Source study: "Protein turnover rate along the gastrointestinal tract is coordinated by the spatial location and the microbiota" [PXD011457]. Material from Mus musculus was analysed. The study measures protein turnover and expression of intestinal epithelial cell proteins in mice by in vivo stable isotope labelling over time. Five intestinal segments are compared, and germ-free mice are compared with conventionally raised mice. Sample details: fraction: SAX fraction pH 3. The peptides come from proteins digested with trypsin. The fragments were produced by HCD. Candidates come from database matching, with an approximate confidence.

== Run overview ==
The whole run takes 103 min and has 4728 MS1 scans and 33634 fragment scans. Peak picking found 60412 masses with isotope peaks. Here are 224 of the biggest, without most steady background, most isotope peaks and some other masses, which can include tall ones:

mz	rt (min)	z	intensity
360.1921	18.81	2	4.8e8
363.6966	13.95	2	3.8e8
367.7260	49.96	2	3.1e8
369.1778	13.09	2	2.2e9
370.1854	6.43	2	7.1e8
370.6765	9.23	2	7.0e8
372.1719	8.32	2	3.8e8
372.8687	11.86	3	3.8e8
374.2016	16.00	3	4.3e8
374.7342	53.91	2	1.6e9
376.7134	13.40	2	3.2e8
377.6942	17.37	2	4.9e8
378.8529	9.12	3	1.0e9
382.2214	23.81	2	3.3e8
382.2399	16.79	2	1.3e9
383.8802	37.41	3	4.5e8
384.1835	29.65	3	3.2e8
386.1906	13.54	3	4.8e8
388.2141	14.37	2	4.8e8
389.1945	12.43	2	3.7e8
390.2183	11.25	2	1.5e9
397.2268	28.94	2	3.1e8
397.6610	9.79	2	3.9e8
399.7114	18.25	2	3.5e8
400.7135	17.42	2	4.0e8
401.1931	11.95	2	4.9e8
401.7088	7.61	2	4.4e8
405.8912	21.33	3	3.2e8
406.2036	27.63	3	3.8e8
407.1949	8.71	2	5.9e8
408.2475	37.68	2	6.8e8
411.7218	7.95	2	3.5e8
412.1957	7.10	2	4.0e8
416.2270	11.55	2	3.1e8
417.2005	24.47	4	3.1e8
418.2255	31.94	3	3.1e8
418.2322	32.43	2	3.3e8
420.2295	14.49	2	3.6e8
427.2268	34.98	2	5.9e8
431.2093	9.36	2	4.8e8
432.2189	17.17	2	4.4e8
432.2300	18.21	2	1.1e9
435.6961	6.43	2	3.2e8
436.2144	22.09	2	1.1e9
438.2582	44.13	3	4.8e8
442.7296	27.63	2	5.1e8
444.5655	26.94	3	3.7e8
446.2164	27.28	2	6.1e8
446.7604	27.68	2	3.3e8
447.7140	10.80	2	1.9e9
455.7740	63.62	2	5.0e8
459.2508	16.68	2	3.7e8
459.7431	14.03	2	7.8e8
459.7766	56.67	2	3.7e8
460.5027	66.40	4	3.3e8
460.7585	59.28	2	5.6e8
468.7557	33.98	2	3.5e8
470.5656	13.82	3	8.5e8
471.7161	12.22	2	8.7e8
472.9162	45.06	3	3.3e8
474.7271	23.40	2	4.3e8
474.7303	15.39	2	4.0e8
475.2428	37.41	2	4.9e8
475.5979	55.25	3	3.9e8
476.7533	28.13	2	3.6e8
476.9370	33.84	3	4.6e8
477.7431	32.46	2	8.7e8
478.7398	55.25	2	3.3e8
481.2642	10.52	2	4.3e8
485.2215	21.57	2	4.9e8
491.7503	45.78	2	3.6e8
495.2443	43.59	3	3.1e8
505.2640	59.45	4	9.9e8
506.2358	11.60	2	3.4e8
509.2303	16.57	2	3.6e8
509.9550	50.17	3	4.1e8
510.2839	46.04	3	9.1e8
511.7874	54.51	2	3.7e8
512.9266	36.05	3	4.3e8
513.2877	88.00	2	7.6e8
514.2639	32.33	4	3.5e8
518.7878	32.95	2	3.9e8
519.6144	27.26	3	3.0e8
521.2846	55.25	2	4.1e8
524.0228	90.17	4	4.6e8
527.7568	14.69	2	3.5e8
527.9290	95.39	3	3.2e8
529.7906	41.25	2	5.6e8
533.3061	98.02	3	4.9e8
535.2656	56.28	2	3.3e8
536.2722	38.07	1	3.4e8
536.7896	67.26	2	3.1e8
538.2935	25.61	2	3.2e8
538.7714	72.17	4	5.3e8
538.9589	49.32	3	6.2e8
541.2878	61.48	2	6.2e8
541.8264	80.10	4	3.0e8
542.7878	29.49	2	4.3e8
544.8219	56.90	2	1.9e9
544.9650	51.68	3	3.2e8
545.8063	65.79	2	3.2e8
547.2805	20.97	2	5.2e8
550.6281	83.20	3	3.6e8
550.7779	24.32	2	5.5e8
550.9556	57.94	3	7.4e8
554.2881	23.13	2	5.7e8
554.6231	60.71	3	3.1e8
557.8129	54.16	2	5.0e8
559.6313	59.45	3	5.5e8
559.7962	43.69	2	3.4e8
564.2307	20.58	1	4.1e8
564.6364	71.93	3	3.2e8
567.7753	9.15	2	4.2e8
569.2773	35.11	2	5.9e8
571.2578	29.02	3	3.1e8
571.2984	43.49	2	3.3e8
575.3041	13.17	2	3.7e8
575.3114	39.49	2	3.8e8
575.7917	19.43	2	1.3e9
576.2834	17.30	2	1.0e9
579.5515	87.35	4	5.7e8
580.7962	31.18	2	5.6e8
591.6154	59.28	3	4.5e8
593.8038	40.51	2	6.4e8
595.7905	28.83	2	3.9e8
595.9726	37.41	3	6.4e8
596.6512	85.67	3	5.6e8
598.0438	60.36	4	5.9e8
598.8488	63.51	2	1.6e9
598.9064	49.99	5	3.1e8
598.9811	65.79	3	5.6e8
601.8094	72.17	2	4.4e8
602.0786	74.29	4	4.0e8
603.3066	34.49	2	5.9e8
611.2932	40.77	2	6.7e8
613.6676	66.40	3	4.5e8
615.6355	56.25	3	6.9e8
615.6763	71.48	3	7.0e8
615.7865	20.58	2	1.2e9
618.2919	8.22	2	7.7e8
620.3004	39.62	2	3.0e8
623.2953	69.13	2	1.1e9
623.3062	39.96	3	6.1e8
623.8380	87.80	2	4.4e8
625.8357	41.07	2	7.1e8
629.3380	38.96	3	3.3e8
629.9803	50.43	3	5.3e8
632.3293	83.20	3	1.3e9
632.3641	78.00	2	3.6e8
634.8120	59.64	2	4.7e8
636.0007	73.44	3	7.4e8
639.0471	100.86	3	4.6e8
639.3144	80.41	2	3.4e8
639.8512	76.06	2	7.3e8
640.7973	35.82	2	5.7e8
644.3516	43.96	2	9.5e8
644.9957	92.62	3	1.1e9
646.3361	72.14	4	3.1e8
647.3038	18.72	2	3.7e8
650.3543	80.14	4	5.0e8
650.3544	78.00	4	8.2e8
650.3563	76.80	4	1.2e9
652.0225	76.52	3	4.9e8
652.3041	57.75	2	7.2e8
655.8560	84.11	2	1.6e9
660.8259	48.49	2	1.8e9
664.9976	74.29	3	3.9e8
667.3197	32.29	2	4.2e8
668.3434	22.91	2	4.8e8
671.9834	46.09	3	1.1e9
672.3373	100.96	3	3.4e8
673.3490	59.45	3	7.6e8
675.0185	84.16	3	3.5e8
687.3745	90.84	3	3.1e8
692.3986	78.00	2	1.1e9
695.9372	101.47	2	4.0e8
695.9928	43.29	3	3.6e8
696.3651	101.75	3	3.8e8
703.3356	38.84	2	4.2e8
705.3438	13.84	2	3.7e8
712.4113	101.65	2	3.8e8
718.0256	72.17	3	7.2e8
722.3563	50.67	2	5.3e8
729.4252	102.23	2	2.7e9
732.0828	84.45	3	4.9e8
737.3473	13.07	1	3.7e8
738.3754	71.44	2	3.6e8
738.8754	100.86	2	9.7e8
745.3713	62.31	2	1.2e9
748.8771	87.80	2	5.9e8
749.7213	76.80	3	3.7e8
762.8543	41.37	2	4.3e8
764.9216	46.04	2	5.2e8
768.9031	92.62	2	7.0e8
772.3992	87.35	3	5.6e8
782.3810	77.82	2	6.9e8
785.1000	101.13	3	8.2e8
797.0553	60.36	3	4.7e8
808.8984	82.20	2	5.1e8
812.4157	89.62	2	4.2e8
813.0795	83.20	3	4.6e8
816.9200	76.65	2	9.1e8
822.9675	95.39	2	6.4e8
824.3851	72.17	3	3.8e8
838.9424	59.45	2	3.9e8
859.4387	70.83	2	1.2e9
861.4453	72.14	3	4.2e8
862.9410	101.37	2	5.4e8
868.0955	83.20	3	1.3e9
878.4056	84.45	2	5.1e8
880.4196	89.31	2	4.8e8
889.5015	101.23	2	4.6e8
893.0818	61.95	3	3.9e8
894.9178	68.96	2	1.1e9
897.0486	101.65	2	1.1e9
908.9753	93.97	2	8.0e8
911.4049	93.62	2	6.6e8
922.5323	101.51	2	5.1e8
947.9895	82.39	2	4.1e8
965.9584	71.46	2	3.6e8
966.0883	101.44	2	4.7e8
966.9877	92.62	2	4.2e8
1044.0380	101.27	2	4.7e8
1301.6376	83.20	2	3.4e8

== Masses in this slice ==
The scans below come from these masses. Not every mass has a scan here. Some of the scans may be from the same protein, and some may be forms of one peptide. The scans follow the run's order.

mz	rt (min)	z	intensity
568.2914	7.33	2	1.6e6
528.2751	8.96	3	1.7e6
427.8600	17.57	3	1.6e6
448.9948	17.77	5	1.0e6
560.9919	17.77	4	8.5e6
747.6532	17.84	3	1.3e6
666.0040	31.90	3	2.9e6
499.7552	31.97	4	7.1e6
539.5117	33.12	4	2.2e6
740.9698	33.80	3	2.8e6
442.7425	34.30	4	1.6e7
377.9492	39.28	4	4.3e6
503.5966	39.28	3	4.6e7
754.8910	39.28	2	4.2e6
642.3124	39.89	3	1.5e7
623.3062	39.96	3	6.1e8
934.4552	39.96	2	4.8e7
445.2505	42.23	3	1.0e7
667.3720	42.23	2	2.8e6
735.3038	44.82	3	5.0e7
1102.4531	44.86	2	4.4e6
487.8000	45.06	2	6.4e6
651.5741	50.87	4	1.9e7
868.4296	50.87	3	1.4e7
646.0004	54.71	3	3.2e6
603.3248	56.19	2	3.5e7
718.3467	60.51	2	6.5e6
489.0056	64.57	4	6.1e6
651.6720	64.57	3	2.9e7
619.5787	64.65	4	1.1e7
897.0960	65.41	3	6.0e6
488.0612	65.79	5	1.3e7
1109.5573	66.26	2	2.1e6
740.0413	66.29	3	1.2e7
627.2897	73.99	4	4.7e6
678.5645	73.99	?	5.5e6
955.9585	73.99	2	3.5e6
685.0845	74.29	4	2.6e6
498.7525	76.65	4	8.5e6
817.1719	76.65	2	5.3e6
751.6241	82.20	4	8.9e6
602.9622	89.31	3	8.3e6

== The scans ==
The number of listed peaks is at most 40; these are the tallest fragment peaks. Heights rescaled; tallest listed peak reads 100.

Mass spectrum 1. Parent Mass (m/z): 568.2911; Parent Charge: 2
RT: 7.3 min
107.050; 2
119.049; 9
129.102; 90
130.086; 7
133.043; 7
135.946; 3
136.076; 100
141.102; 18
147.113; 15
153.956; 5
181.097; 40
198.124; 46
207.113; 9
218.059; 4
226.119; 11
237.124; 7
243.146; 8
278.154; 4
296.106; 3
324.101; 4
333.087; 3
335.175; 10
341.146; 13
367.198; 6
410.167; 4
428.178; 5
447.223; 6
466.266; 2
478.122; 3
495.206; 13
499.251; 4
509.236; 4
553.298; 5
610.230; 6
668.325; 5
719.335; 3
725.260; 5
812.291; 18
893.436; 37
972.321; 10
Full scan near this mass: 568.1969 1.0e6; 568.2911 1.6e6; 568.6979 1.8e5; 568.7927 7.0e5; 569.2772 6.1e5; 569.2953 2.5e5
Ion assignments: y1 +K (147.11), y8 (893.44), y8++ (447.22), b2 +KN (243.15), y1-H2O (129.10), y1-NH3 (130.09), b2-NH3 (226.12), Imm-Y (136.08)
Candidate peptides:
- KNPGYLSNDK [about even]
Protein: Palmitoyltransferase ZDHHC23 (Zdhhc23, Q5Y5T3), if the peptide is right

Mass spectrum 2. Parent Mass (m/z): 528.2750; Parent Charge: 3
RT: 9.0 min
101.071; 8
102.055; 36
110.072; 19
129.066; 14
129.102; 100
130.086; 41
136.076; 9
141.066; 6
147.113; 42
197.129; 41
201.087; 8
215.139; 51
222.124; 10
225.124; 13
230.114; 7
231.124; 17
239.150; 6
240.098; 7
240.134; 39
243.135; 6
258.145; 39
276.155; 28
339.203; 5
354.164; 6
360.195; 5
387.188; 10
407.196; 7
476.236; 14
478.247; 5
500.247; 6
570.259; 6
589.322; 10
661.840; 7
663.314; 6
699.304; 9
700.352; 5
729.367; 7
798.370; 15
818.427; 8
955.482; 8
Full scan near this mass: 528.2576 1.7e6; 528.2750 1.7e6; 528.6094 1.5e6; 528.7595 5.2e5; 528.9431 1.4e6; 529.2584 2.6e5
Ion assignments: y1 +K (147.11), y2 +E (276.16), y4 +AE (476.24), y5 +L (589.32), y7 +TQ (818.43), y8 +H (955.48), y8++ (478.25), b2 +EL (243.14), y1-H2O (129.10), y1-NH3 (130.09), y2-H2O (258.15), y3-H2O (387.19), y6-NH3 (700.35), y11-H2O++ (661.84), b2-H2O (225.12), b3-H2O (354.16), a1 (102.06), a2 (215.14), internal-AE (201.09), internal-TQ (230.11), Imm-Q (101.07), Imm-H (110.07)
Candidate peptides:
- ELEQKHTQLAEEK [almost certain]
Protein: Myosin-11 (Myh11, O08638)

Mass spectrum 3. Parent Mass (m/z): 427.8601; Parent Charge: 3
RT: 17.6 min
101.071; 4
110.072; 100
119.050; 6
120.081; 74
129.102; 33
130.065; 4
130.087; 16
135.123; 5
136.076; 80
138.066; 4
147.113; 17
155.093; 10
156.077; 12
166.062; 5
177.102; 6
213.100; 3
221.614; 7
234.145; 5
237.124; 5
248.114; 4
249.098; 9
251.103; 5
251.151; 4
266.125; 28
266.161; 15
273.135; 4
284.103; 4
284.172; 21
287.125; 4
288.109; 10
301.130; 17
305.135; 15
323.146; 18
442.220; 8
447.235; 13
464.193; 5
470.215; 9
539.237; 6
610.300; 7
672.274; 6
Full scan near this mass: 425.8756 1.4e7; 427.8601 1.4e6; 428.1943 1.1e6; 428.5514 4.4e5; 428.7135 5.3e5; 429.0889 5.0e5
Ion assignments: y1 +K (147.11), y2 +H (284.17), y3 +Y (447.24), y4 +Y (610.30), b2 +HQ (266.13), b3 +G (323.15), b4 +F (470.22), b6 +SD (672.27), y1-H2O (129.10), y1-NH3 (130.09), y2-H2O (266.16), b2-H2O (248.11), b2-NH3 (249.10), b3-H2O (305.14), b5-H2O (539.24), a4 (442.22), internal-YH-CO (273.14), internal-YH (301.13), internal-YYH (464.19), Imm-Q (101.07), Imm-H (110.07), Imm-F (120.08), Imm-Y (136.08)
Candidate peptides:
- HQGFSDYYHK [almost certain]
Protein: Store-operated calcium entry-associated regulatory factor (Saraf, Q8R3Q0)

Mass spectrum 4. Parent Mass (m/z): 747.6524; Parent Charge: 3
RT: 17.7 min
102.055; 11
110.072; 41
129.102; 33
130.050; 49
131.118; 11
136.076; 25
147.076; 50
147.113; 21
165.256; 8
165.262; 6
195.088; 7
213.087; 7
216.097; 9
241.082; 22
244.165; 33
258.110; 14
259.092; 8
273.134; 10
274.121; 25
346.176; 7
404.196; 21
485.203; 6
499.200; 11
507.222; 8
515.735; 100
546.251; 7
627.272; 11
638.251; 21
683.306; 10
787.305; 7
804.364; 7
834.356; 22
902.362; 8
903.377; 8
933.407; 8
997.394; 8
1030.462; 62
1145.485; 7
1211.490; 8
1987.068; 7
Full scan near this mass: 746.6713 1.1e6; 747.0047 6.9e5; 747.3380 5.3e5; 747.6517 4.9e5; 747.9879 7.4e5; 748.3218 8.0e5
Ion assignments: y1 +K (147.11), y2 +P (244.17), y3 +C(+57.02) (404.20), y6 +ERD (804.36), y7 +E (933.41), y8 +P (1030.46), y8++ (515.74), y9 +D (1145.49), y14++ (834.36), b2 +IC(+57.02) (274.12), b8 (997.39), b8++ (499.20), b10 +VD (1211.49), y1-H2O (129.10), y8-NH3++ (507.22), internal-HG (195.09), internal-DP (213.09), internal-EE-H2O (241.08), internal-EE (259.09), internal-PEERD (627.27), internal-PEERDC(+57.02) (787.31), Imm-E (102.06), Imm-H (110.07), Imm-Y (136.08)
Candidate peptides:
- IC(+57.02)YHHGDNVDPEERDC(+57.02)PK [almost certain]
Protein: Peroxisomal sarcosine oxidase (Pipox, Q9D826)

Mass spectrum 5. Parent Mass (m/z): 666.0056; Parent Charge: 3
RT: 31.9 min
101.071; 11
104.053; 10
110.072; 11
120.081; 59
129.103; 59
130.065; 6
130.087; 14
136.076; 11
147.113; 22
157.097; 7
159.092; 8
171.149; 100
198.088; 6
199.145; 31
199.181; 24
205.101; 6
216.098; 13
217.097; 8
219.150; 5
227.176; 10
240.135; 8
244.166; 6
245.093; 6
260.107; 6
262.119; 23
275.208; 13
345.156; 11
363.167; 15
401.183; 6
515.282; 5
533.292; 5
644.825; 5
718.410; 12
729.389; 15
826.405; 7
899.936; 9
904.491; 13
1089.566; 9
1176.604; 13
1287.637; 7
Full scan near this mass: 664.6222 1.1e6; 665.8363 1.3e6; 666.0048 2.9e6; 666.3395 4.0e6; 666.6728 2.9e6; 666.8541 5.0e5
Ion assignments: y1 +K (147.11), y2 +K (275.21), y4 +EE (533.29), y6 +GK (718.41), y7 +W (904.49), y9 +GQ (1089.57), y10 +S (1176.60), b2 +VV (199.15), y1-H2O (129.10), y1-NH3 (130.09), y4-H2O (515.28), y11-NH3 (1287.64), a2 (171.15), internal-NT-H2O (198.09), internal-NT (216.10), internal-MQ (260.11), internal-FN (262.12), internal-FNT-H2O (345.16), internal-FNT (363.17), Imm-Q (101.07), Imm-M (104.05), Imm-F (120.08), Imm-W (159.09)
Candidate peptides:
- VVFNTMQSGQWGKEEKK [almost certain]
Protein: Galectin-4 (Lgals4, Q8K419)

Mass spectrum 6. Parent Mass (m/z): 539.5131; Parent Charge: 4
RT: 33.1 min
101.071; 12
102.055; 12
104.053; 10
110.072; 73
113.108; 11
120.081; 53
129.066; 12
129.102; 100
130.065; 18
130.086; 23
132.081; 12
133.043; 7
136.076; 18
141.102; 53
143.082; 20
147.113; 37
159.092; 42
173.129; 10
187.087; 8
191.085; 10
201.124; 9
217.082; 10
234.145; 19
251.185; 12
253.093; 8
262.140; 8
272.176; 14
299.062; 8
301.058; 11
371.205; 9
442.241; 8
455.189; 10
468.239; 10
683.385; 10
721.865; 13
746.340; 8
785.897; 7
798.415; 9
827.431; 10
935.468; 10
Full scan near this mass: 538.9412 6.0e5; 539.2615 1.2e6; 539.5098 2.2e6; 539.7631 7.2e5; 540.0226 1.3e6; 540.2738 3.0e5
Ion assignments: y1 +K (147.11), y2 +S (234.15), y3 +H (371.21), y4 +A (442.24), y6 +LQ (683.39), y7 +D (798.42), y8 +H (935.47), y8++ (468.24), y1-H2O (129.10), y1-NH3 (130.09), y13-NH3++ (746.34), a2 (272.18), Imm-Q (101.07), Imm-M (104.05), Imm-H (110.07), Imm-C(cam) (133.04), Imm-W (159.09)
Candidate peptides:
- IWSMKQDAC(+57.02)VHDLQAHSK via the M+1 peak [highly likely]
Protein: F-box-like/WD repeat-containing protein TBL1X (Tbl1x, Q9QXE7)

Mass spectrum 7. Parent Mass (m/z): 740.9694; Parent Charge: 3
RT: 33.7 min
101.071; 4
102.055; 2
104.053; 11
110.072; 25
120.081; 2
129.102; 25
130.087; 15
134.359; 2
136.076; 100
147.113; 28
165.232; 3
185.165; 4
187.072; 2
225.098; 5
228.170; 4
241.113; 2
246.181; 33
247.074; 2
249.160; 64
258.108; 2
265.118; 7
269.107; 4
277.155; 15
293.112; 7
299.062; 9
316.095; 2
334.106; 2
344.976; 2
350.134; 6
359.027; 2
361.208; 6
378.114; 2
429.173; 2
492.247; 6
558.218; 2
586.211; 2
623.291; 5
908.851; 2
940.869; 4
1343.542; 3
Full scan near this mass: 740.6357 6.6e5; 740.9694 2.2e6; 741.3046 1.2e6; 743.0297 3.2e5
Ion assignments: y1 +K (147.11), y2 +V (246.18), y3 +D (361.21), y4 +M (492.25), y5 +M (623.29), b2 +IY (277.16), y1-H2O (129.10), y1-NH3 (130.09), y2-H2O (228.17), a2 (249.16), internal-EG (187.07), internal-HS (225.10), internal-MD (247.07), internal-QE (258.11), internal-YE-CO (265.12), internal-YE (293.11), internal-YEG (350.13), internal-MMD (378.11), Imm-Q (101.07), Imm-E (102.06), Imm-M (104.05), Imm-H (110.07), Imm-Y (136.08)
Candidate peptides:
- IYEGMM(+15.99)HSSC(+57.02)QQEMMDVK via the M+1 peak [about even]
- IYEGM(+15.99)MHSSC(+57.02)QQEMMDVK via the M+1 peak [about even]
Protein: Acyl-protein thioesterase 1 (Lypla1, P97823)

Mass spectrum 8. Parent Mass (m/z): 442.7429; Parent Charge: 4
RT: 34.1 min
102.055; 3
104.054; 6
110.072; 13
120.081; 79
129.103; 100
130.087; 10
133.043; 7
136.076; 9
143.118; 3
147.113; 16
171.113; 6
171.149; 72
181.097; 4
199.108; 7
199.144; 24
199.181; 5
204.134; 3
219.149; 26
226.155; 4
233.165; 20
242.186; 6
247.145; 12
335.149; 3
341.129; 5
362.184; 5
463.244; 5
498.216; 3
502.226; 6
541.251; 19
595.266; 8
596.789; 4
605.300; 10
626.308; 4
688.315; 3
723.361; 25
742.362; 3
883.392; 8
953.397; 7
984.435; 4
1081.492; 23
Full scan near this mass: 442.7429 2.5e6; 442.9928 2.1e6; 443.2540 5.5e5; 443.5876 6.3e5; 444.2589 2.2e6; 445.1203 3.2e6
Ion assignments: -
Candidate peptides: unassigned
Several fragments fit a peptide of similar m/z: VVVFIKPTC(+57.02)PYC(+57.02)RK/4 at m/z 442.49, with y1 (147.11), b2 (199.14), y3 (463.24), y4 (626.31), y5 (723.36), y6 (883.39), y7 (984.44), y8 (1081.49)

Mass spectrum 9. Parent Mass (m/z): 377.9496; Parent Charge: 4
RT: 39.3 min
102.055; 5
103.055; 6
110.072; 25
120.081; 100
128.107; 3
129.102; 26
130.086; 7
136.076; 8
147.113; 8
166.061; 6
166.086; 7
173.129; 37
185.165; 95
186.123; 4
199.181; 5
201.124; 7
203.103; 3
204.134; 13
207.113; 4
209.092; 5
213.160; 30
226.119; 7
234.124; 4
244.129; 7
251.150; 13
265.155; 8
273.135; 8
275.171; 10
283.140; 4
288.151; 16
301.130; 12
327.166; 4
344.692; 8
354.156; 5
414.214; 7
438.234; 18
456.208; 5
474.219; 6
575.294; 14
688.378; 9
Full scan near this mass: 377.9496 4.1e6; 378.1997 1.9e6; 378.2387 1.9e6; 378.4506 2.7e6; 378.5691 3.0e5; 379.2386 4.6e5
Ion assignments: y1 +K (147.11), y2 +G (204.13), y3 +A (275.17), y4 +Y (438.23), y5 +H (575.29), y5++ (288.15), y6 +I (688.38), y6++ (344.69), b2 +DK (244.13), b4 +TE (474.22), y1-H2O (129.10), y1-NH3 (130.09), y2-H2O (186.12), b2-H2O (226.12), b3-H2O (327.17), b4-H2O (456.21), internal-SI-CO (173.13), internal-SI (201.12), internal-IH (251.15), internal-HY-CO (273.14), internal-HY (301.13), internal-IHY (414.21), Imm-E (102.06), Imm-H (110.07), Imm-F (120.08), Imm-Y (136.08)
Candidate peptides:
- DKTEFSIIHYAGK [almost certain]
Protein: Myosin-11 (Myh11, O08638)

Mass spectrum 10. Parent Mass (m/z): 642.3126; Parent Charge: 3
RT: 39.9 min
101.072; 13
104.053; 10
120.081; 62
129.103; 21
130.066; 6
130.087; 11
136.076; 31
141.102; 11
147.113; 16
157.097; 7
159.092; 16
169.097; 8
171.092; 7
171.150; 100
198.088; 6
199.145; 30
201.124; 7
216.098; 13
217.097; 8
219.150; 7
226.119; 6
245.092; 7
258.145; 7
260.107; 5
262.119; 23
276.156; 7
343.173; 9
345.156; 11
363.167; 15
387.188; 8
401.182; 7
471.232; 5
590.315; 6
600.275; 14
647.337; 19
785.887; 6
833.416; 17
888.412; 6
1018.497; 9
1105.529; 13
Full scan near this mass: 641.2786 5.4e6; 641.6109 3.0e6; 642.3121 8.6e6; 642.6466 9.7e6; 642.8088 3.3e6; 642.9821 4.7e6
Compared with scan 5, this peptide measures about 71.08 Da lighter. Shared peaks include scan 5's b2 and y1. Shifted by that mass: scan 5's y6 to 647.34 (y5 here), y7 to 833.42 (y6 here), y9 to 1018.50 (y8 here), y10 to 1105.53 (y9 here).
Ion assignments: y1 +K (147.11), y2 +E (276.16), y4 +K(+57.02)E (590.32), y5 +G (647.34), y6 +W (833.42), y8 +GQ (1018.50), y9 +S (1105.53), b2 +VV (199.15), y1-H2O (129.10), y1-NH3 (130.09), y2-H2O (258.15), y3-H2O (387.19), a2 (171.15), internal-NT-H2O (198.09), internal-NT (216.10), internal-MQ (260.11), internal-FN (262.12), internal-FNT-H2O (345.16), internal-FNT (363.17), Imm-Q (101.07), Imm-M (104.05), Imm-F (120.08), Imm-W (159.09)
Candidate peptides:
- VVFNTMQSGQWGK(+57.02)EEK [more likely than not]
Protein: Galectin-4 (Lgals4, Q8K419), if the peptide is right

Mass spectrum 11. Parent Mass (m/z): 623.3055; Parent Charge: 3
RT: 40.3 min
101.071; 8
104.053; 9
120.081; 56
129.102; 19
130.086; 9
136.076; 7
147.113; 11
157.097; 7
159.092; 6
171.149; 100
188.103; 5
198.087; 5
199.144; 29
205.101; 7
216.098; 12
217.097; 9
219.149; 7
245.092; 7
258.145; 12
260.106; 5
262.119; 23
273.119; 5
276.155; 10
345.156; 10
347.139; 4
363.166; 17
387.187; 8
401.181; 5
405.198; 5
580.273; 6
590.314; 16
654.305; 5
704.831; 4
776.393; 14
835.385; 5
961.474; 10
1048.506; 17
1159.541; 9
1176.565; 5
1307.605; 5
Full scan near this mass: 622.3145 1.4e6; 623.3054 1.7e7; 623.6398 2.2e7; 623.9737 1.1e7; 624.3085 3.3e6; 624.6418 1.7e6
Relative to scan 5, the neutral mass is about 128.10 Da lighter. The peaks in common include scan 5's b2 and y1. Moved by the same mass: scan 5's y4 to 405.20 (y3 here), y6 to 590.31 (y5 here), y7 to 776.39 (y6 here), y9 to 961.47 (y8 here), y10 to 1048.51 (y9 here).
Ion assignments: y1 +K (147.11), y2 +E (276.16), y3 +E (405.20), y5 +GK (590.31), y6 +W (776.39), y8 +GQ (961.47), y9 +S (1048.51), y10 +Q (1176.57), y11 +M (1307.61), y11++ (654.31), y12++ +T (704.83), y14++ +FN (835.39), b2 +VV (199.14), y1-H2O (129.10), y1-NH3 (130.09), y2-H2O (258.15), y3-H2O (387.19), y10-NH3 (1159.54), y10-NH3++ (580.27), a2 (171.15), internal-NT-CO (188.10), internal-NT-H2O (198.09), internal-NT (216.10), internal-MQ (260.11), internal-FN (262.12), internal-QSG (273.12), internal-FNT-H2O (345.16), internal-NTM (347.14), internal-FNT (363.17), internal-QSGQ (401.18), Imm-Q (101.07), Imm-M (104.05), Imm-F (120.08), Imm-W (159.09)
Candidate peptides:
- VVFNTMQSGQWGKEEK [almost certain]
Protein: Galectin-4 (Lgals4, Q8K419)

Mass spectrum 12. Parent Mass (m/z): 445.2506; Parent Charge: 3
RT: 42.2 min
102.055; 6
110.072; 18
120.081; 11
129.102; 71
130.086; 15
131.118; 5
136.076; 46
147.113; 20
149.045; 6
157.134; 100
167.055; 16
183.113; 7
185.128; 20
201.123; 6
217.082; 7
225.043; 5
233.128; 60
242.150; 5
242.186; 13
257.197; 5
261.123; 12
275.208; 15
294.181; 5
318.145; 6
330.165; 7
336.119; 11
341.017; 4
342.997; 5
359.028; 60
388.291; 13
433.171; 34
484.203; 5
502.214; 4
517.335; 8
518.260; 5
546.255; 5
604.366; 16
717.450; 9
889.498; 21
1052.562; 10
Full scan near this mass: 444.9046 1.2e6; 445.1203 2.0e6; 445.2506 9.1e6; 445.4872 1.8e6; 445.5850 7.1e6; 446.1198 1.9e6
Ion assignments: y1 +K (147.11), y2 +K (275.21), y3 +L (388.29), y4 +E (517.34), y5 +S (604.37), y6 +I (717.45), y8 +GD (889.50), y9 +Y (1052.56), b2 +AL (185.13), y1-H2O (129.10), y1-NH3 (130.09), y2-H2O (257.20), a2 (157.13), internal-IS-H2O (183.11), internal-IS (201.12), internal-SE (217.08), internal-PY-CO (233.13), internal-LK (242.19), internal-PY (261.12), internal-PYG (318.15), internal-ISE (330.17), internal-YGD (336.12), internal-PYGD (433.17), internal-PYGDI (546.26), Imm-E (102.06), Imm-Y (136.08)
Candidate peptides:
- ALPYGDISELKK [almost certain]
Protein: N-acetylgalactosaminyltransferase 7 (Galnt7, Q80VA0)

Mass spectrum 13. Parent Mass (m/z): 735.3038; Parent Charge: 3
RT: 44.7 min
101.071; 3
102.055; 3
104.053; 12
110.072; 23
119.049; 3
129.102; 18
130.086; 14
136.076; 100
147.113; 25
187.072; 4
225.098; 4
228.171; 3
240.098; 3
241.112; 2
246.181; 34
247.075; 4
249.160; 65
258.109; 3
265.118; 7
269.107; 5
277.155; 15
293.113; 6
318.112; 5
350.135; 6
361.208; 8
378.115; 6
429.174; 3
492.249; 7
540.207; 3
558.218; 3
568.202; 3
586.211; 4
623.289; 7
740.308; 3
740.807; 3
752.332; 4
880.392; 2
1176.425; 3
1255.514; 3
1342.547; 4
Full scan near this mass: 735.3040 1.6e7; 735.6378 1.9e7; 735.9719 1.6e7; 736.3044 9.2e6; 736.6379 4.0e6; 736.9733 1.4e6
Ion assignments: y1 +K (147.11), y2 +V (246.18), y3 +D (361.21), y4 +M (492.25), y5 +M (623.29), y6 +E (752.33), y7 +Q (880.39), y10 +SC(+57.02)Q (1255.51), y11 +S (1342.55), y12++ +H (740.31), b2 +IY (277.16), y1-H2O (129.10), y1-NH3 (130.09), y2-H2O (228.17), a2 (249.16), internal-EG (187.07), internal-HS (225.10), internal-QE-H2O (240.10), internal-MH-CO (241.11), internal-MD (247.08), internal-QE (258.11), internal-YE-CO (265.12), internal-MH (269.11), internal-YE (293.11), internal-EGM (318.11), internal-YEG (350.14), internal-MMD (378.12), Imm-Q (101.07), Imm-E (102.06), Imm-M (104.05), Imm-H (110.07), Imm-Y (136.08), y12++ iso1 (740.81)
Candidate peptides:
- IYEGMMHSSC(+57.02)QQEMMDVK [almost certain]
Protein: Acyl-protein thioesterase 1 (Lypla1, P97823)

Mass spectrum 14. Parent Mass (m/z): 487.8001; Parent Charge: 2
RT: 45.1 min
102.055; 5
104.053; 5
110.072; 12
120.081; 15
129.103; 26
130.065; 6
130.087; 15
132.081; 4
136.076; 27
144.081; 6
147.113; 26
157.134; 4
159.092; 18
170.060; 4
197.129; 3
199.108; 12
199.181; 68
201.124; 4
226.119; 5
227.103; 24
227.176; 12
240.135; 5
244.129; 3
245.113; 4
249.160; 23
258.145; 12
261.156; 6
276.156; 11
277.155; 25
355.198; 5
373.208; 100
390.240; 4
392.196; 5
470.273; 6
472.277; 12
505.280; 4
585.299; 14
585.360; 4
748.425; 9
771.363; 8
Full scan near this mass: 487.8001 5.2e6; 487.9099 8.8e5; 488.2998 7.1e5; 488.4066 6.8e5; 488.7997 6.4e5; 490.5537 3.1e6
Ion assignments: y1 +K (147.11), y2 +E (276.16), y3 +P (373.21), y4 +V (472.28), y5 +L (585.36), y6 +Y (748.43), b2 +LI (227.18), b3 +Y (390.24), y1-H2O (129.10), y1-NH3 (130.09), y2-H2O (258.15), y3-H2O (355.20), a2 (199.18), internal-VP (197.13), internal-PE-CO (199.11), internal-PE (227.10), internal-IY-CO (249.16), internal-IY (277.16), Imm-E (102.06), Imm-Y (136.08)
Candidate peptides:
- LIYLVPEK [almost certain]
Protein: Intersectin-2 (Itsn2, Q9Z0R6)

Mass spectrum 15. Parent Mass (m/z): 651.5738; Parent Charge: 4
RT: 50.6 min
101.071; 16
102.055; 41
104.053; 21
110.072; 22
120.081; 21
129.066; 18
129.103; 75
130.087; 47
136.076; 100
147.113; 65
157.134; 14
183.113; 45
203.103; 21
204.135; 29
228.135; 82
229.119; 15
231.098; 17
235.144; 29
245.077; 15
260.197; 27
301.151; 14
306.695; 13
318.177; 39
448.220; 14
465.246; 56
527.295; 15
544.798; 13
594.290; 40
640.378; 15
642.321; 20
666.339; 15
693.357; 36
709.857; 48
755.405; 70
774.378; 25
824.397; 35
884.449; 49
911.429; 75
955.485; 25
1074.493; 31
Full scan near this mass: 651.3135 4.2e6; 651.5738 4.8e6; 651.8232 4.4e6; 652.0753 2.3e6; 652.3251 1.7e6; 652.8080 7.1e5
Ion assignments: y1 +K (147.11), y2 +L (260.20), y10++ (544.80), y12++ +NE (666.34), y13++ +S (709.86), y14++ +E (774.38), b4 (527.30), b5 +L (640.38), b6 +D (755.41), b7 +E (884.45), b8 +A (955.49), y1-H2O (129.10), y1-NH3 (130.09), Imm-Q (101.07), Imm-E (102.06), Imm-M (104.05)
Candidate peptides:
- LQRELDEATESNEAMGREVNALK [almost certain]
Protein: Myosin-11 (Myh11, O08638)
Probable co-eluting peptide: GAVYSMVEFNGK/2 at m/z 651.31, with b2 (129.07), y2 (204.14), b3 (228.14), y3 (318.18), y4 (465.25), y5 (594.29), y6 (693.36), y7 (824.40), y8 (911.43), y9 (1074.49)

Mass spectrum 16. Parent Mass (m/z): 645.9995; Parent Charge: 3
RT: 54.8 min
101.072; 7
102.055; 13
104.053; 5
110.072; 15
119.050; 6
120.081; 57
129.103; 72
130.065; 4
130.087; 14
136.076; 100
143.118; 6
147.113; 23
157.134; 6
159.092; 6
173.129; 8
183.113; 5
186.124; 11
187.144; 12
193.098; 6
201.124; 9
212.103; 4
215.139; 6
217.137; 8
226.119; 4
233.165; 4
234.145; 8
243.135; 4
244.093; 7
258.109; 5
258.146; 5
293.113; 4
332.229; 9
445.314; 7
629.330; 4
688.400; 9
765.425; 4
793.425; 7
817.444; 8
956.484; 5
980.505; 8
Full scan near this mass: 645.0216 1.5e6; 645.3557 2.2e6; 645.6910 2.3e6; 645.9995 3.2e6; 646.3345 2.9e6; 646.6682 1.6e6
Ion assignments: y1 +K (147.11), y3 +GK (332.23), y4 +L (445.31), y6 +NE (688.40), y7 +E (817.44), y8 +Y (980.51), b6 (793.43), b7 +Y (956.48), y1-H2O (129.10), y1-NH3 (130.09), b3-H2O++ (186.12), b5-NH3 (629.33), a6 (765.43), internal-EL-CO (215.14), internal-EL (243.14), internal-EN (244.09), internal-QE (258.11), internal-YE (293.11), Imm-Q (101.07), Imm-E (102.06), Imm-F (120.08), Imm-Y (136.08)
Candidate peptides:
- KFLQEFYYENELGKK [almost certain]
Protein: DNA replication licensing factor MCM7 (Mcm7, Q61881)

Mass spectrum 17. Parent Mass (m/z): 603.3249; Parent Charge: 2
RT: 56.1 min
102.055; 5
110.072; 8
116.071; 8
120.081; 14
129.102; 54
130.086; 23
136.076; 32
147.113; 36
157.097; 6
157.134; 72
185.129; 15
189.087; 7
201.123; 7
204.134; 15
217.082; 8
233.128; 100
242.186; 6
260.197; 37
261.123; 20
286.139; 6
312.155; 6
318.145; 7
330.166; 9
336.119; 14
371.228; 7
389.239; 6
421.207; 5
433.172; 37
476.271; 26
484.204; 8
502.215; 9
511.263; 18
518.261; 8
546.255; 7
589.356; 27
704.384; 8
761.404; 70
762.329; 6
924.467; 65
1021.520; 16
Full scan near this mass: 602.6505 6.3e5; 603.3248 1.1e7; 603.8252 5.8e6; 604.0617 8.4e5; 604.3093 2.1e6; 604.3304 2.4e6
Compared with scan 12, this peptide measures about 128.09 Da lighter. The peaks in common include that scan's b2 and y1. Moved by the same mass: that scan's y3 to 260.20 (y2 here), y4 to 389.24 (y3 here), y5 to 476.27 (y4 here), y6 to 589.36 (y5 here), y8 to 761.40 (y7 here).
Ion assignments: y1 +K (147.11), y2 +L (260.20), y3 +E (389.24), y4 +S (476.27), y5 +I (589.36), y6 +D (704.38), y7 +G (761.40), y8 +Y (924.47), y9 +P (1021.52), y9++ (511.26), b2 +AL (185.13), y1-H2O (129.10), y1-NH3 (130.09), y2-H2O (242.19), y3-H2O (371.23), a2 (157.13), internal-SE-CO (189.09), internal-IS (201.12), internal-SE (217.08), internal-PY-CO (233.13), internal-PY (261.12), internal-GDI (286.14), internal-ISE-H2O (312.16), internal-PYG (318.15), internal-ISE (330.17), internal-YGD (336.12), internal-PYGD (433.17), internal-PYGDI (546.26), Imm-E (102.06), Imm-Y (136.08)
Candidate peptides:
- ALPYGDISELK [almost certain]
Protein: N-acetylgalactosaminyltransferase 7 (Galnt7, Q80VA0)

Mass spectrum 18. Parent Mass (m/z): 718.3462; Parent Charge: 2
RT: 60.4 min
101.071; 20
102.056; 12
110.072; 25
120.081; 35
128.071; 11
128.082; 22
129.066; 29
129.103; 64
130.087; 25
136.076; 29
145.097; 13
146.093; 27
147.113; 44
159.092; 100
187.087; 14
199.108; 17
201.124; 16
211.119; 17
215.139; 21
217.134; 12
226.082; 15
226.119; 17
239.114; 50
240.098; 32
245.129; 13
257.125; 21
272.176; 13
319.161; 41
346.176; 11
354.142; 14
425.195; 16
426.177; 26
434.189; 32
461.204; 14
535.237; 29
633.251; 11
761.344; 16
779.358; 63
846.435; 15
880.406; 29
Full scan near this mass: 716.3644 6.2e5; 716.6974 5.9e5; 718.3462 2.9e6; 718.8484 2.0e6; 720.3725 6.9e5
Ion assignments: y1 +K (147.11), y7 (846.44), y1-H2O (129.10), y1-NH3 (130.09), b2-H2O (226.08), b3-H2O (354.14), a1 (102.06), Imm-Q (101.07), Imm-F (120.08), Imm-W (159.09)
Candidate peptides:
- ENQAFPLWDSTK [about even]
- KSSQAAAGYFYDK [less likely]
Protein: DmX-like protein 1 (Dmxl1, Q6PNC0), if the peptide is right

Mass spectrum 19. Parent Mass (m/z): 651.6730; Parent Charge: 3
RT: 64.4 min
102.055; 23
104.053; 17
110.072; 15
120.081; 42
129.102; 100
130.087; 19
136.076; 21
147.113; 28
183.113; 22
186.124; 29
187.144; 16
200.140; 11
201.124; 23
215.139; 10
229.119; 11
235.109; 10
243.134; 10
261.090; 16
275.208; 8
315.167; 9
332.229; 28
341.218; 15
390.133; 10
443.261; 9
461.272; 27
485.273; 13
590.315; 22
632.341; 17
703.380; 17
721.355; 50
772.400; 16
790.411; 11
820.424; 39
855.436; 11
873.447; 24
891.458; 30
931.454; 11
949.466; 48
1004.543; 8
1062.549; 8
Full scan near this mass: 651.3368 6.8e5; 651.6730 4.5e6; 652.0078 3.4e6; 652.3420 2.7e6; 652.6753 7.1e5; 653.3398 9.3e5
Ion assignments: y1 +K (147.11), y2 +K (275.21), y3 +G (332.23), y4 +E (461.27), y5 +E (590.32), y6 +M (721.36), y7 +V (820.42), y8 +E (949.47), y9 +I (1062.55), b4 (485.27), b5 +F (632.34), b6 +A (703.38), b7 +S (790.41), b8 +T (891.46), b9 +I (1004.54), y1-H2O (129.10), y1-NH3 (130.09), y4-H2O (443.26), y8-H2O (931.45), b7-H2O (772.40), b8-H2O (873.45), internal-GK (186.12), internal-TI-CO (187.14), internal-EV-CO (201.12), internal-TI (215.14), internal-EV (229.12), internal-IE (243.13), internal-ME (261.09), internal-EGK (315.17), internal-MEE (390.13), Imm-E (102.06), Imm-M (104.05), Imm-F (120.08)
Candidate peptides:
- KLQDFASTIEVMEEGKK [almost certain]
Protein: Myosin-11 (Myh11, O08638)

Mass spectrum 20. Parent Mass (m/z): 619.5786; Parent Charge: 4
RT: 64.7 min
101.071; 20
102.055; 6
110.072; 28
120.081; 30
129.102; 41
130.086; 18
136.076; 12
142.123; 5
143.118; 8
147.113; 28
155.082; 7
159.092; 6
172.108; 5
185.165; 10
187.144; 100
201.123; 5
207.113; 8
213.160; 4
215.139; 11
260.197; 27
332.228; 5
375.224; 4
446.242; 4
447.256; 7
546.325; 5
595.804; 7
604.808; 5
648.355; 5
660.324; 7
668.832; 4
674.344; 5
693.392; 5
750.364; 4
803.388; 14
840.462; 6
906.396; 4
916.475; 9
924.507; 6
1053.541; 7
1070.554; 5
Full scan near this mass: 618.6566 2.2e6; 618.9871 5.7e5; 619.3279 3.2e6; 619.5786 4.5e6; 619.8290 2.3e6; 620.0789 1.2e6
Ion assignments: y1 +K (147.11), y2 +L (260.20), y3 +D (375.22), y6 +SSV (648.36), y8 +YL (924.51), y9 +E (1053.54), y10++ +H (595.80), b2 +TI (215.14), y1-H2O (129.10), y1-NH3 (130.09), a2 (187.14), internal-LS (201.12), Imm-Q (101.07), Imm-E (102.06), Imm-H (110.07), Imm-Y (136.08)
Candidate peptides:
- TIQATLSRQGIDHEYLSSVDLK via the M+1 peak [highly likely]
Protein: Peroxisomal sarcosine oxidase (Pipox, Q9D826)

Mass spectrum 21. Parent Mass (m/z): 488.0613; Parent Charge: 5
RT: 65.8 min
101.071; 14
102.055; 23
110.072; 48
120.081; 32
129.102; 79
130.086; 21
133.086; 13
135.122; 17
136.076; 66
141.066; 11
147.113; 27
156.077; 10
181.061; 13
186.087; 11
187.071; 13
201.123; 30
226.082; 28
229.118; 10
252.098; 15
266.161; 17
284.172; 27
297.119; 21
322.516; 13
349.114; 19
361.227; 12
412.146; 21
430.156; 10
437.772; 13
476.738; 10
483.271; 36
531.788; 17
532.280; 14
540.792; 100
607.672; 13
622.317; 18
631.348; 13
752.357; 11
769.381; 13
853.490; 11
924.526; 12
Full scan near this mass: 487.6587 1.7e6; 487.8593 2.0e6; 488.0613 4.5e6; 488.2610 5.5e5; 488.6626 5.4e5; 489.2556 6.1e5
Ion assignments: y1 +K (147.11), y2 +H (284.17), y6 (769.38), y16+++ (607.67), y17+++ +A (631.35), b4 (430.16), y1-H2O (129.10), y1-NH3 (130.09), y2-H2O (266.16), y6-NH3 (752.36), b2-H2O (226.08), b3-H2O (297.12), b4-H2O (412.15), a1 (102.06), Imm-Q (101.07), Imm-H (110.07)
Candidate peptides:
- ENADLAGELRVLGQAKQEVEHK via the M+2 peak [highly likely]
Protein: Myosin-11 (Myh11, O08638)

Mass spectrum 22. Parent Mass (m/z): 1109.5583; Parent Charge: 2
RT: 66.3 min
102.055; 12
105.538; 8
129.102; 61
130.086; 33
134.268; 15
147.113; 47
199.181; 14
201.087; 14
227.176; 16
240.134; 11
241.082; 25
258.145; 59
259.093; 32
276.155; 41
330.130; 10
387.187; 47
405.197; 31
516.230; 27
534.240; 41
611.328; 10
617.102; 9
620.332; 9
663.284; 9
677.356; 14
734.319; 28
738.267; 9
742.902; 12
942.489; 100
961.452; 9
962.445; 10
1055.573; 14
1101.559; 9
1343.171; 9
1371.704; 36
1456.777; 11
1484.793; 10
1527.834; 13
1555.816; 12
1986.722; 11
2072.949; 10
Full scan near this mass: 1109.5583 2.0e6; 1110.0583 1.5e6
Ion assignments: y1 +K (147.11), y2 +E (276.16), y3 +E (405.20), y4 +E (534.24), y5 +E (663.28), y6 +A (734.32), y8 +NL (961.45), b2 +LL (227.18), b8 (942.49), b9 +L (1055.57), b12 +TTN (1371.70), b13 +L (1484.79), b13++ (742.90), y1-H2O (129.10), y1-NH3 (130.09), y2-H2O (258.15), y3-H2O (387.19), y4-H2O (516.23), b11-H2O++ (620.33), b12-H2O++ (677.36), a2 (199.18), internal-AE (201.09), internal-EE-H2O (241.08), internal-EE (259.09), internal-AEE (330.13), Imm-E (102.06)
Candidate peptides:
- LLEERVSDLTTNLAEEEEK [almost certain]
Protein: Myosin-11 (Myh11, O08638)

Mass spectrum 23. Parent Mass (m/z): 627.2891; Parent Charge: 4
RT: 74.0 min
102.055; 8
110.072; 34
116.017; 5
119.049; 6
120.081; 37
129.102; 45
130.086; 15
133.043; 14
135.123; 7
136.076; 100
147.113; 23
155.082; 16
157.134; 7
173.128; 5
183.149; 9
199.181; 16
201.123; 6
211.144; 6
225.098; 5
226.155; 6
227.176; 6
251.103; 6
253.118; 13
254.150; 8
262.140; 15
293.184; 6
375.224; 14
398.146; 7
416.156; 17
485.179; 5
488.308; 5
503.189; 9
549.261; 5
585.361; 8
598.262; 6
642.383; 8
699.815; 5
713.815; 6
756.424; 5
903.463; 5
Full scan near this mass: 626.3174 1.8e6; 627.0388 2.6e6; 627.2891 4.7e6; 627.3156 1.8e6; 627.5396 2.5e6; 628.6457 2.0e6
Ion assignments: y1 +K (147.11), y2 +D (262.14), y3 +L (375.22), y4 +I (488.31), y5 +P (585.36), y5++ (293.18), y6 +G (642.38), y7 +N (756.42), b3 +DYH (416.16), b4 +S (503.19), b11++ (713.82), y1-H2O (129.10), y1-NH3 (130.09), b3-H2O (398.15), b4-H2O (485.18), b5-H2O (598.26), a2 (251.10), internal-GP (155.08), internal-SL-CO (173.13), internal-PI-CO (183.15), internal-IL-CO (199.18), internal-SL (201.12), internal-PI (211.14), internal-HS (225.10), internal-IL (227.18), Imm-H (110.07), Imm-F (120.08), Imm-C(cam) (133.04), Imm-Y (136.08)
Candidate peptides:
- DYHSLFSPRC(+57.02)YYC(+57.02)NGPILDK via the M+1 peak [almost certain]
Protein: Paxillin (Pxn, Q8VI36)

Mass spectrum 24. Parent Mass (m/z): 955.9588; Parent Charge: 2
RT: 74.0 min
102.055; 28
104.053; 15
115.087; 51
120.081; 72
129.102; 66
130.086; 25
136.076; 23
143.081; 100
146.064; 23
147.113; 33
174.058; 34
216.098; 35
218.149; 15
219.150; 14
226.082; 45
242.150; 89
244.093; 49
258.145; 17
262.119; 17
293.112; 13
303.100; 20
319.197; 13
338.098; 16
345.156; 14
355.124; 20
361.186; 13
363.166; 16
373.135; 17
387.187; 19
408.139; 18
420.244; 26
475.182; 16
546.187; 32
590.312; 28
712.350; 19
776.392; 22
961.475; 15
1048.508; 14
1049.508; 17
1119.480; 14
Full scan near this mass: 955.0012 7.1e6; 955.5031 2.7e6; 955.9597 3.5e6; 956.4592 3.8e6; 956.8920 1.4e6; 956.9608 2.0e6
Ion assignments: y1 +K (147.11), y5 (590.31), y6 +W (776.39), y8 +GQ (961.48), y9 +S (1048.51), b1 +(+43.01)-V (143.08), b2 +V (242.15), y1-H2O (129.10), y1-NH3 (130.09), y2-H2O (258.15), y3-H2O (387.19), a1 (115.09), internal-NT (216.10), internal-FN (262.12), internal-FNT-H2O (345.16), internal-VFN (361.19), internal-FNT (363.17), Imm-E (102.06), Imm-M (104.05), Imm-F (120.08), y9 iso1 (1049.51)
Candidate peptides:
- (+43.01)-VVFNTMQSGQWGKEEK [about even]
Protein: Galectin-4 (Lgals4, Q8K419), if the peptide is right

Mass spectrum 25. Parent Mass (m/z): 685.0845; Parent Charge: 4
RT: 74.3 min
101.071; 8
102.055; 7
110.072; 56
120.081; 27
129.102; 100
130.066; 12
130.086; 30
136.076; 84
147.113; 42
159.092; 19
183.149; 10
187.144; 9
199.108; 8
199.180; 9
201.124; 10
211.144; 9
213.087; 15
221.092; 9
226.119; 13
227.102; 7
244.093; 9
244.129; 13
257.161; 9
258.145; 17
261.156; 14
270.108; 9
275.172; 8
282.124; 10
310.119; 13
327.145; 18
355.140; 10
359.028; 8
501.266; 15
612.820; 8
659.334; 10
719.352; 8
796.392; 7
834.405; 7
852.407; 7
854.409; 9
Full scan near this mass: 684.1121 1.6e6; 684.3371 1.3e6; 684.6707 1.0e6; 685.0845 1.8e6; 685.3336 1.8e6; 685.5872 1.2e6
Ion assignments: y1 +K (147.11), y2 +Q (275.17), y4 +PE (501.27), y6 +GT (659.33), y7 +H (796.39), y11++ (612.82), b2 +YG (221.09), y1-H2O (129.10), y1-NH3 (130.09), y2-H2O (257.16), y2-NH3 (258.15), internal-PL-CO (183.15), internal-TP (199.11), internal-PL (211.14), internal-PD (213.09), internal-EP (227.10), internal-KD (244.13), internal-GPD (270.11), Imm-Q (101.07), Imm-E (102.06), Imm-H (110.07), Imm-F (120.08), Imm-Y (136.08), Imm-W (159.09)
Candidate peptides:
- YGPDWKDMYKVEPLAFHGTPEQK via the M+1 peak [highly likely]
Protein: Beta-hexosaminidase subunit alpha (Hexa, P29416)

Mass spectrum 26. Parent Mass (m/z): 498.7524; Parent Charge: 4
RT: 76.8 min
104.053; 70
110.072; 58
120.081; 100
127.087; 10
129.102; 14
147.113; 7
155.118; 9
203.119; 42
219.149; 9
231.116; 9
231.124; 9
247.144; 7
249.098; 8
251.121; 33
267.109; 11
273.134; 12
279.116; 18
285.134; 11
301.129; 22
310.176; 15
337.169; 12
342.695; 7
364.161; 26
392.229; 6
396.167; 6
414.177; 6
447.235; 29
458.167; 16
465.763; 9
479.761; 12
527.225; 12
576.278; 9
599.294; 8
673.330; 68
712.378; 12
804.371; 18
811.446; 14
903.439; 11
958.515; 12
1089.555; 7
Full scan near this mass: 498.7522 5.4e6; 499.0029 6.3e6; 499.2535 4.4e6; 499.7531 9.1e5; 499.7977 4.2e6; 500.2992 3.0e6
Ion assignments: y1 +K (147.11), y2 +Y (310.18), y3 +H (447.24), y4 +E (576.28), y5 +P (673.33), y5++ (337.17), y6 +M (804.37), y7 +V (903.44), b5 (599.29), b6 +L (712.38), b7 +V (811.45), b8 +F (958.52), b8++ (479.76), b9 +M (1089.56), y1-H2O (129.10), internal-VF-CO (219.15), internal-MV (231.12), internal-VF (247.14), internal-EH-H2O (249.10), internal-FM-CO (251.12), internal-EH (267.11), internal-HY-CO (273.13), internal-FM (279.12), internal-HF (285.13), internal-HY (301.13), internal-PEH (364.16), internal-HFE-H2O (396.17), internal-HFE (414.18), internal-PEHY (527.23), Imm-M (104.05), Imm-H (110.07), Imm-F (120.08)
Candidate peptides:
- GKHFELVFMVMPEHYK [almost certain]
Protein: Galectin-4 (Lgals4, Q8K419) (or a close relative)

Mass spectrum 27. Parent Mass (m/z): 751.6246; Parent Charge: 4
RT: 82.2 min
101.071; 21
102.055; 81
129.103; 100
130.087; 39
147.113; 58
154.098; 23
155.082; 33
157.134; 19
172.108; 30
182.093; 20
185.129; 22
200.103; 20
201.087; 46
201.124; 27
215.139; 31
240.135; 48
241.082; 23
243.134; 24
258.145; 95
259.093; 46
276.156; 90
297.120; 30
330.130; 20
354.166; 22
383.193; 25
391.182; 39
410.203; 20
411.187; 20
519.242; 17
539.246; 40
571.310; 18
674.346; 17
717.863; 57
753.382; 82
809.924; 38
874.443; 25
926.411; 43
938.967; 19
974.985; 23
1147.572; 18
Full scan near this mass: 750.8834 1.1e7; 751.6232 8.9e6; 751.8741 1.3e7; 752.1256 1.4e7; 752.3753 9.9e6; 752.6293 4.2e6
Ion assignments: y1 +K (147.11), y2 +E (276.16), y3 +D (391.18), y4 +Q (519.24), y10 (1147.57), y10+++ (383.19), y12++ +SL (674.35), y13++ +S (717.86), y14++ +A (753.38), y15++ +L (809.92), y16++ +E (874.44), y17++ +E (938.97), b2 +QA (200.10), y1-H2O (129.10), y1-NH3 (130.09), y2-H2O (258.15), b2-H2O (182.09), b3-H2O (297.12), b4-H2O (410.20), b4-NH3 (411.19), b5-H2O (539.25), b8-NH3 (926.41), a1 (101.07), a2 (172.11), internal-LA-CO (157.13), internal-LA (185.13), internal-AE (201.09), internal-SL (201.12), internal-TL (215.14), internal-EE-H2O (241.08), internal-LE (243.13), internal-EE (259.09), internal-AEE (330.13), Imm-E (102.06)
Candidate peptides:
- QADLEKEELAEELASSLSGRNTLQDEK [highly likely]
Protein: Myosin-11 (Myh11, O08638)

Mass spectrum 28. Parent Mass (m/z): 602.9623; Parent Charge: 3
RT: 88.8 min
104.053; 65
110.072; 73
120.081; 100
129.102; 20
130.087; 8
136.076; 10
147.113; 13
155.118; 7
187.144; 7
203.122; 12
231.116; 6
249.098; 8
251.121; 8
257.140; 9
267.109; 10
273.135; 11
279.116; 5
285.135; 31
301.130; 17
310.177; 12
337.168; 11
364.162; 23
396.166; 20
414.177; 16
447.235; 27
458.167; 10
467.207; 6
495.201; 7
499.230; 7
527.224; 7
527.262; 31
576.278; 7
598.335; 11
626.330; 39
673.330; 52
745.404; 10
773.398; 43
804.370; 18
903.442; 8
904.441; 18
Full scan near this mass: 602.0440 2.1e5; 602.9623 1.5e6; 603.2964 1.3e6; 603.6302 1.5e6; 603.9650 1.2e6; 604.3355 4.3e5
Relative to scan 26, the neutral mass is about 185.12 Da lighter. Shared peaks include that scan's y1, y2, y3, y4, y5, y5++, y6 and y7. Moved by the same mass: scan 26's b5 to 414.18 (b3 here), b6 to 527.26 (b4 here), b7 to 626.33 (b5 here), b8 to 773.40 (b6 here), b9 to 904.44 (b7 here).
Ion assignments: y1 +K (147.11), y2 +Y (310.18), y3 +H (447.24), y4 +E (576.28), y5 +P (673.33), y5++ (337.17), y6 +M (804.37), y7 +V (903.44), b2 +HF (285.14), b3 +E (414.18), b4 +L (527.26), b5 +V (626.33), b6 +F (773.40), b7 +M (904.44), y1-H2O (129.10), y1-NH3 (130.09), b3-H2O (396.17), a2 (257.14), a5 (598.34), a6 (745.40), internal-MV-CO (203.12), internal-MV (231.12), internal-EH-H2O (249.10), internal-FM-CO (251.12), internal-EH (267.11), internal-HY-CO (273.14), internal-FM (279.12), internal-HY (301.13), internal-PEH (364.16), internal-MPEH (495.20), internal-PEHY (527.22), Imm-M (104.05), Imm-H (110.07), Imm-F (120.08), Imm-Y (136.08)
Candidate peptides:
- HFELVFMVMPEHYK [almost certain]
Protein: Galectin-4 (Lgals4, Q8K419) (or a close relative)

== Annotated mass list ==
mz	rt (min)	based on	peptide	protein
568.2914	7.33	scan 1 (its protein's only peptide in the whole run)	KNPGYLSNDK (uncertain)	Zdhhc23, if the peptide is right (rests on one peptide)
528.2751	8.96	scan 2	ELEQKHTQLAEEK	Myh11
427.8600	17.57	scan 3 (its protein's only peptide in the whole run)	HQGFSDYYHK	Saraf (rests on one peptide)
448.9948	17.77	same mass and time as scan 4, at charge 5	IC(+57.02)YHHGDNVDPEERDC(+57.02)PK	Pipox
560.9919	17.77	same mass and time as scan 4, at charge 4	IC(+57.02)YHHGDNVDPEERDC(+57.02)PK	Pipox
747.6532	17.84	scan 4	IC(+57.02)YHHGDNVDPEERDC(+57.02)PK	Pipox
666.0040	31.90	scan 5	VVFNTMQSGQWGKEEKK	Lgals4
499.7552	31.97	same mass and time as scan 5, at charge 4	VVFNTMQSGQWGKEEKK	Lgals4
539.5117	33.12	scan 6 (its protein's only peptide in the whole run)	IWSMKQDAC(+57.02)VHDLQAHSK via the M+1 peak	Tbl1x (rests on one peptide)
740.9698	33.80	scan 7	IYEGMM(+15.99)HSSC(+57.02)QQEMMDVK via the M+1 peak (site uncertain)	Lypla1
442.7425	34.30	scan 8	unlabelled	-
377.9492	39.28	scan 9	DKTEFSIIHYAGK	Myh11
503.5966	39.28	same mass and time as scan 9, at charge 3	DKTEFSIIHYAGK	Myh11
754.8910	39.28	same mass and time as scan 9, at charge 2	DKTEFSIIHYAGK	Myh11
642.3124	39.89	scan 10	VVFNTMQSGQWGK(+57.02)EEK (uncertain)	Lgals4, if the peptide is right
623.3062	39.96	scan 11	VVFNTMQSGQWGKEEK	Lgals4
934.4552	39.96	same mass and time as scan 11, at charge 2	VVFNTMQSGQWGKEEK	Lgals4
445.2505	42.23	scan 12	ALPYGDISELKK	Galnt7
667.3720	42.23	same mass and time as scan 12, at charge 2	ALPYGDISELKK	Galnt7
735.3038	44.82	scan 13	IYEGMMHSSC(+57.02)QQEMMDVK	Lypla1
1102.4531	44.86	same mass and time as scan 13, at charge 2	IYEGMMHSSC(+57.02)QQEMMDVK	Lypla1
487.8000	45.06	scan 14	LIYLVPEK	Itsn2
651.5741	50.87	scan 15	LQRELDEATESNEAMGREVNALK	Myh11
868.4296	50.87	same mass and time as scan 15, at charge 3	LQRELDEATESNEAMGREVNALK	Myh11
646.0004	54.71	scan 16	KFLQEFYYENELGKK	Mcm7
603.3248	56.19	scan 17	ALPYGDISELK	Galnt7
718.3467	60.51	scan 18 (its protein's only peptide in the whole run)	ENQAFPLWDSTK (uncertain)	Dmxl1, if the peptide is right (rests on one peptide)
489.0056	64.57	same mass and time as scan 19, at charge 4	KLQDFASTIEVMEEGKK	Myh11
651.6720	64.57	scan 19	KLQDFASTIEVMEEGKK	Myh11
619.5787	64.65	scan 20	TIQATLSRQGIDHEYLSSVDLK via the M+1 peak	Pipox
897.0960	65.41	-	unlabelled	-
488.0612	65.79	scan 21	ENADLAGELRVLGQAKQEVEHK via the M+2 peak	Myh11
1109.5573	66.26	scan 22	LLEERVSDLTTNLAEEEEK	Myh11
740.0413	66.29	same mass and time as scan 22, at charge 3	LLEERVSDLTTNLAEEEEK	Myh11
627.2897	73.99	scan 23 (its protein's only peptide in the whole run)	DYHSLFSPRC(+57.02)YYC(+57.02)NGPILDK via the M+1 peak	Pxn (rests on one peptide)
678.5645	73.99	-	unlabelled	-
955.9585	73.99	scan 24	(+43.01)-VVFNTMQSGQWGKEEK (only a guess)	Lgals4, if the peptide is right
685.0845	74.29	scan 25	YGPDWKDMYKVEPLAFHGTPEQK via the M+1 peak	Hexa
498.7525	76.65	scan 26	GKHFELVFMVMPEHYK	Lgals4 (or a close relative)
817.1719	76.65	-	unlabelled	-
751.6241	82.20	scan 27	QADLEKEELAEELASSLSGRNTLQDEK	Myh11
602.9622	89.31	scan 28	HFELVFMVMPEHYK	Lgals4 (or a close relative)

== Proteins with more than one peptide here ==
- Scans 2, 9, 15, 19, 21, 22 and 27: 7 peptides of Myosin-11 (Myh11, O08638). These scans cover residues 571-583, 877-889, 1003-1021, 1232-1253, 1379-1395, 1705-1731 and 1903-1925 of its 1972 residues.
- Scans 4 and 20: 2 peptides of Peroxisomal sarcosine oxidase (Pipox, Q9D826). These scans cover residues 105-126 and 270-287 of its 390 residues.
- Scans 5, 11, 26 and 28: 4 peptides of Galectin-4 (Lgals4, Q8K419). These scans cover residues 74-90 and 98-113 of its 326 residues. 2 of the peptides could also come from a close relative. Scans 10 and 24 may belong here too.
- Scans 12 and 17: 2 peptides of N-acetylgalactosaminyltransferase 7 (Galnt7, Q80VA0). These scans cover residues 489-500 of its 657 residues.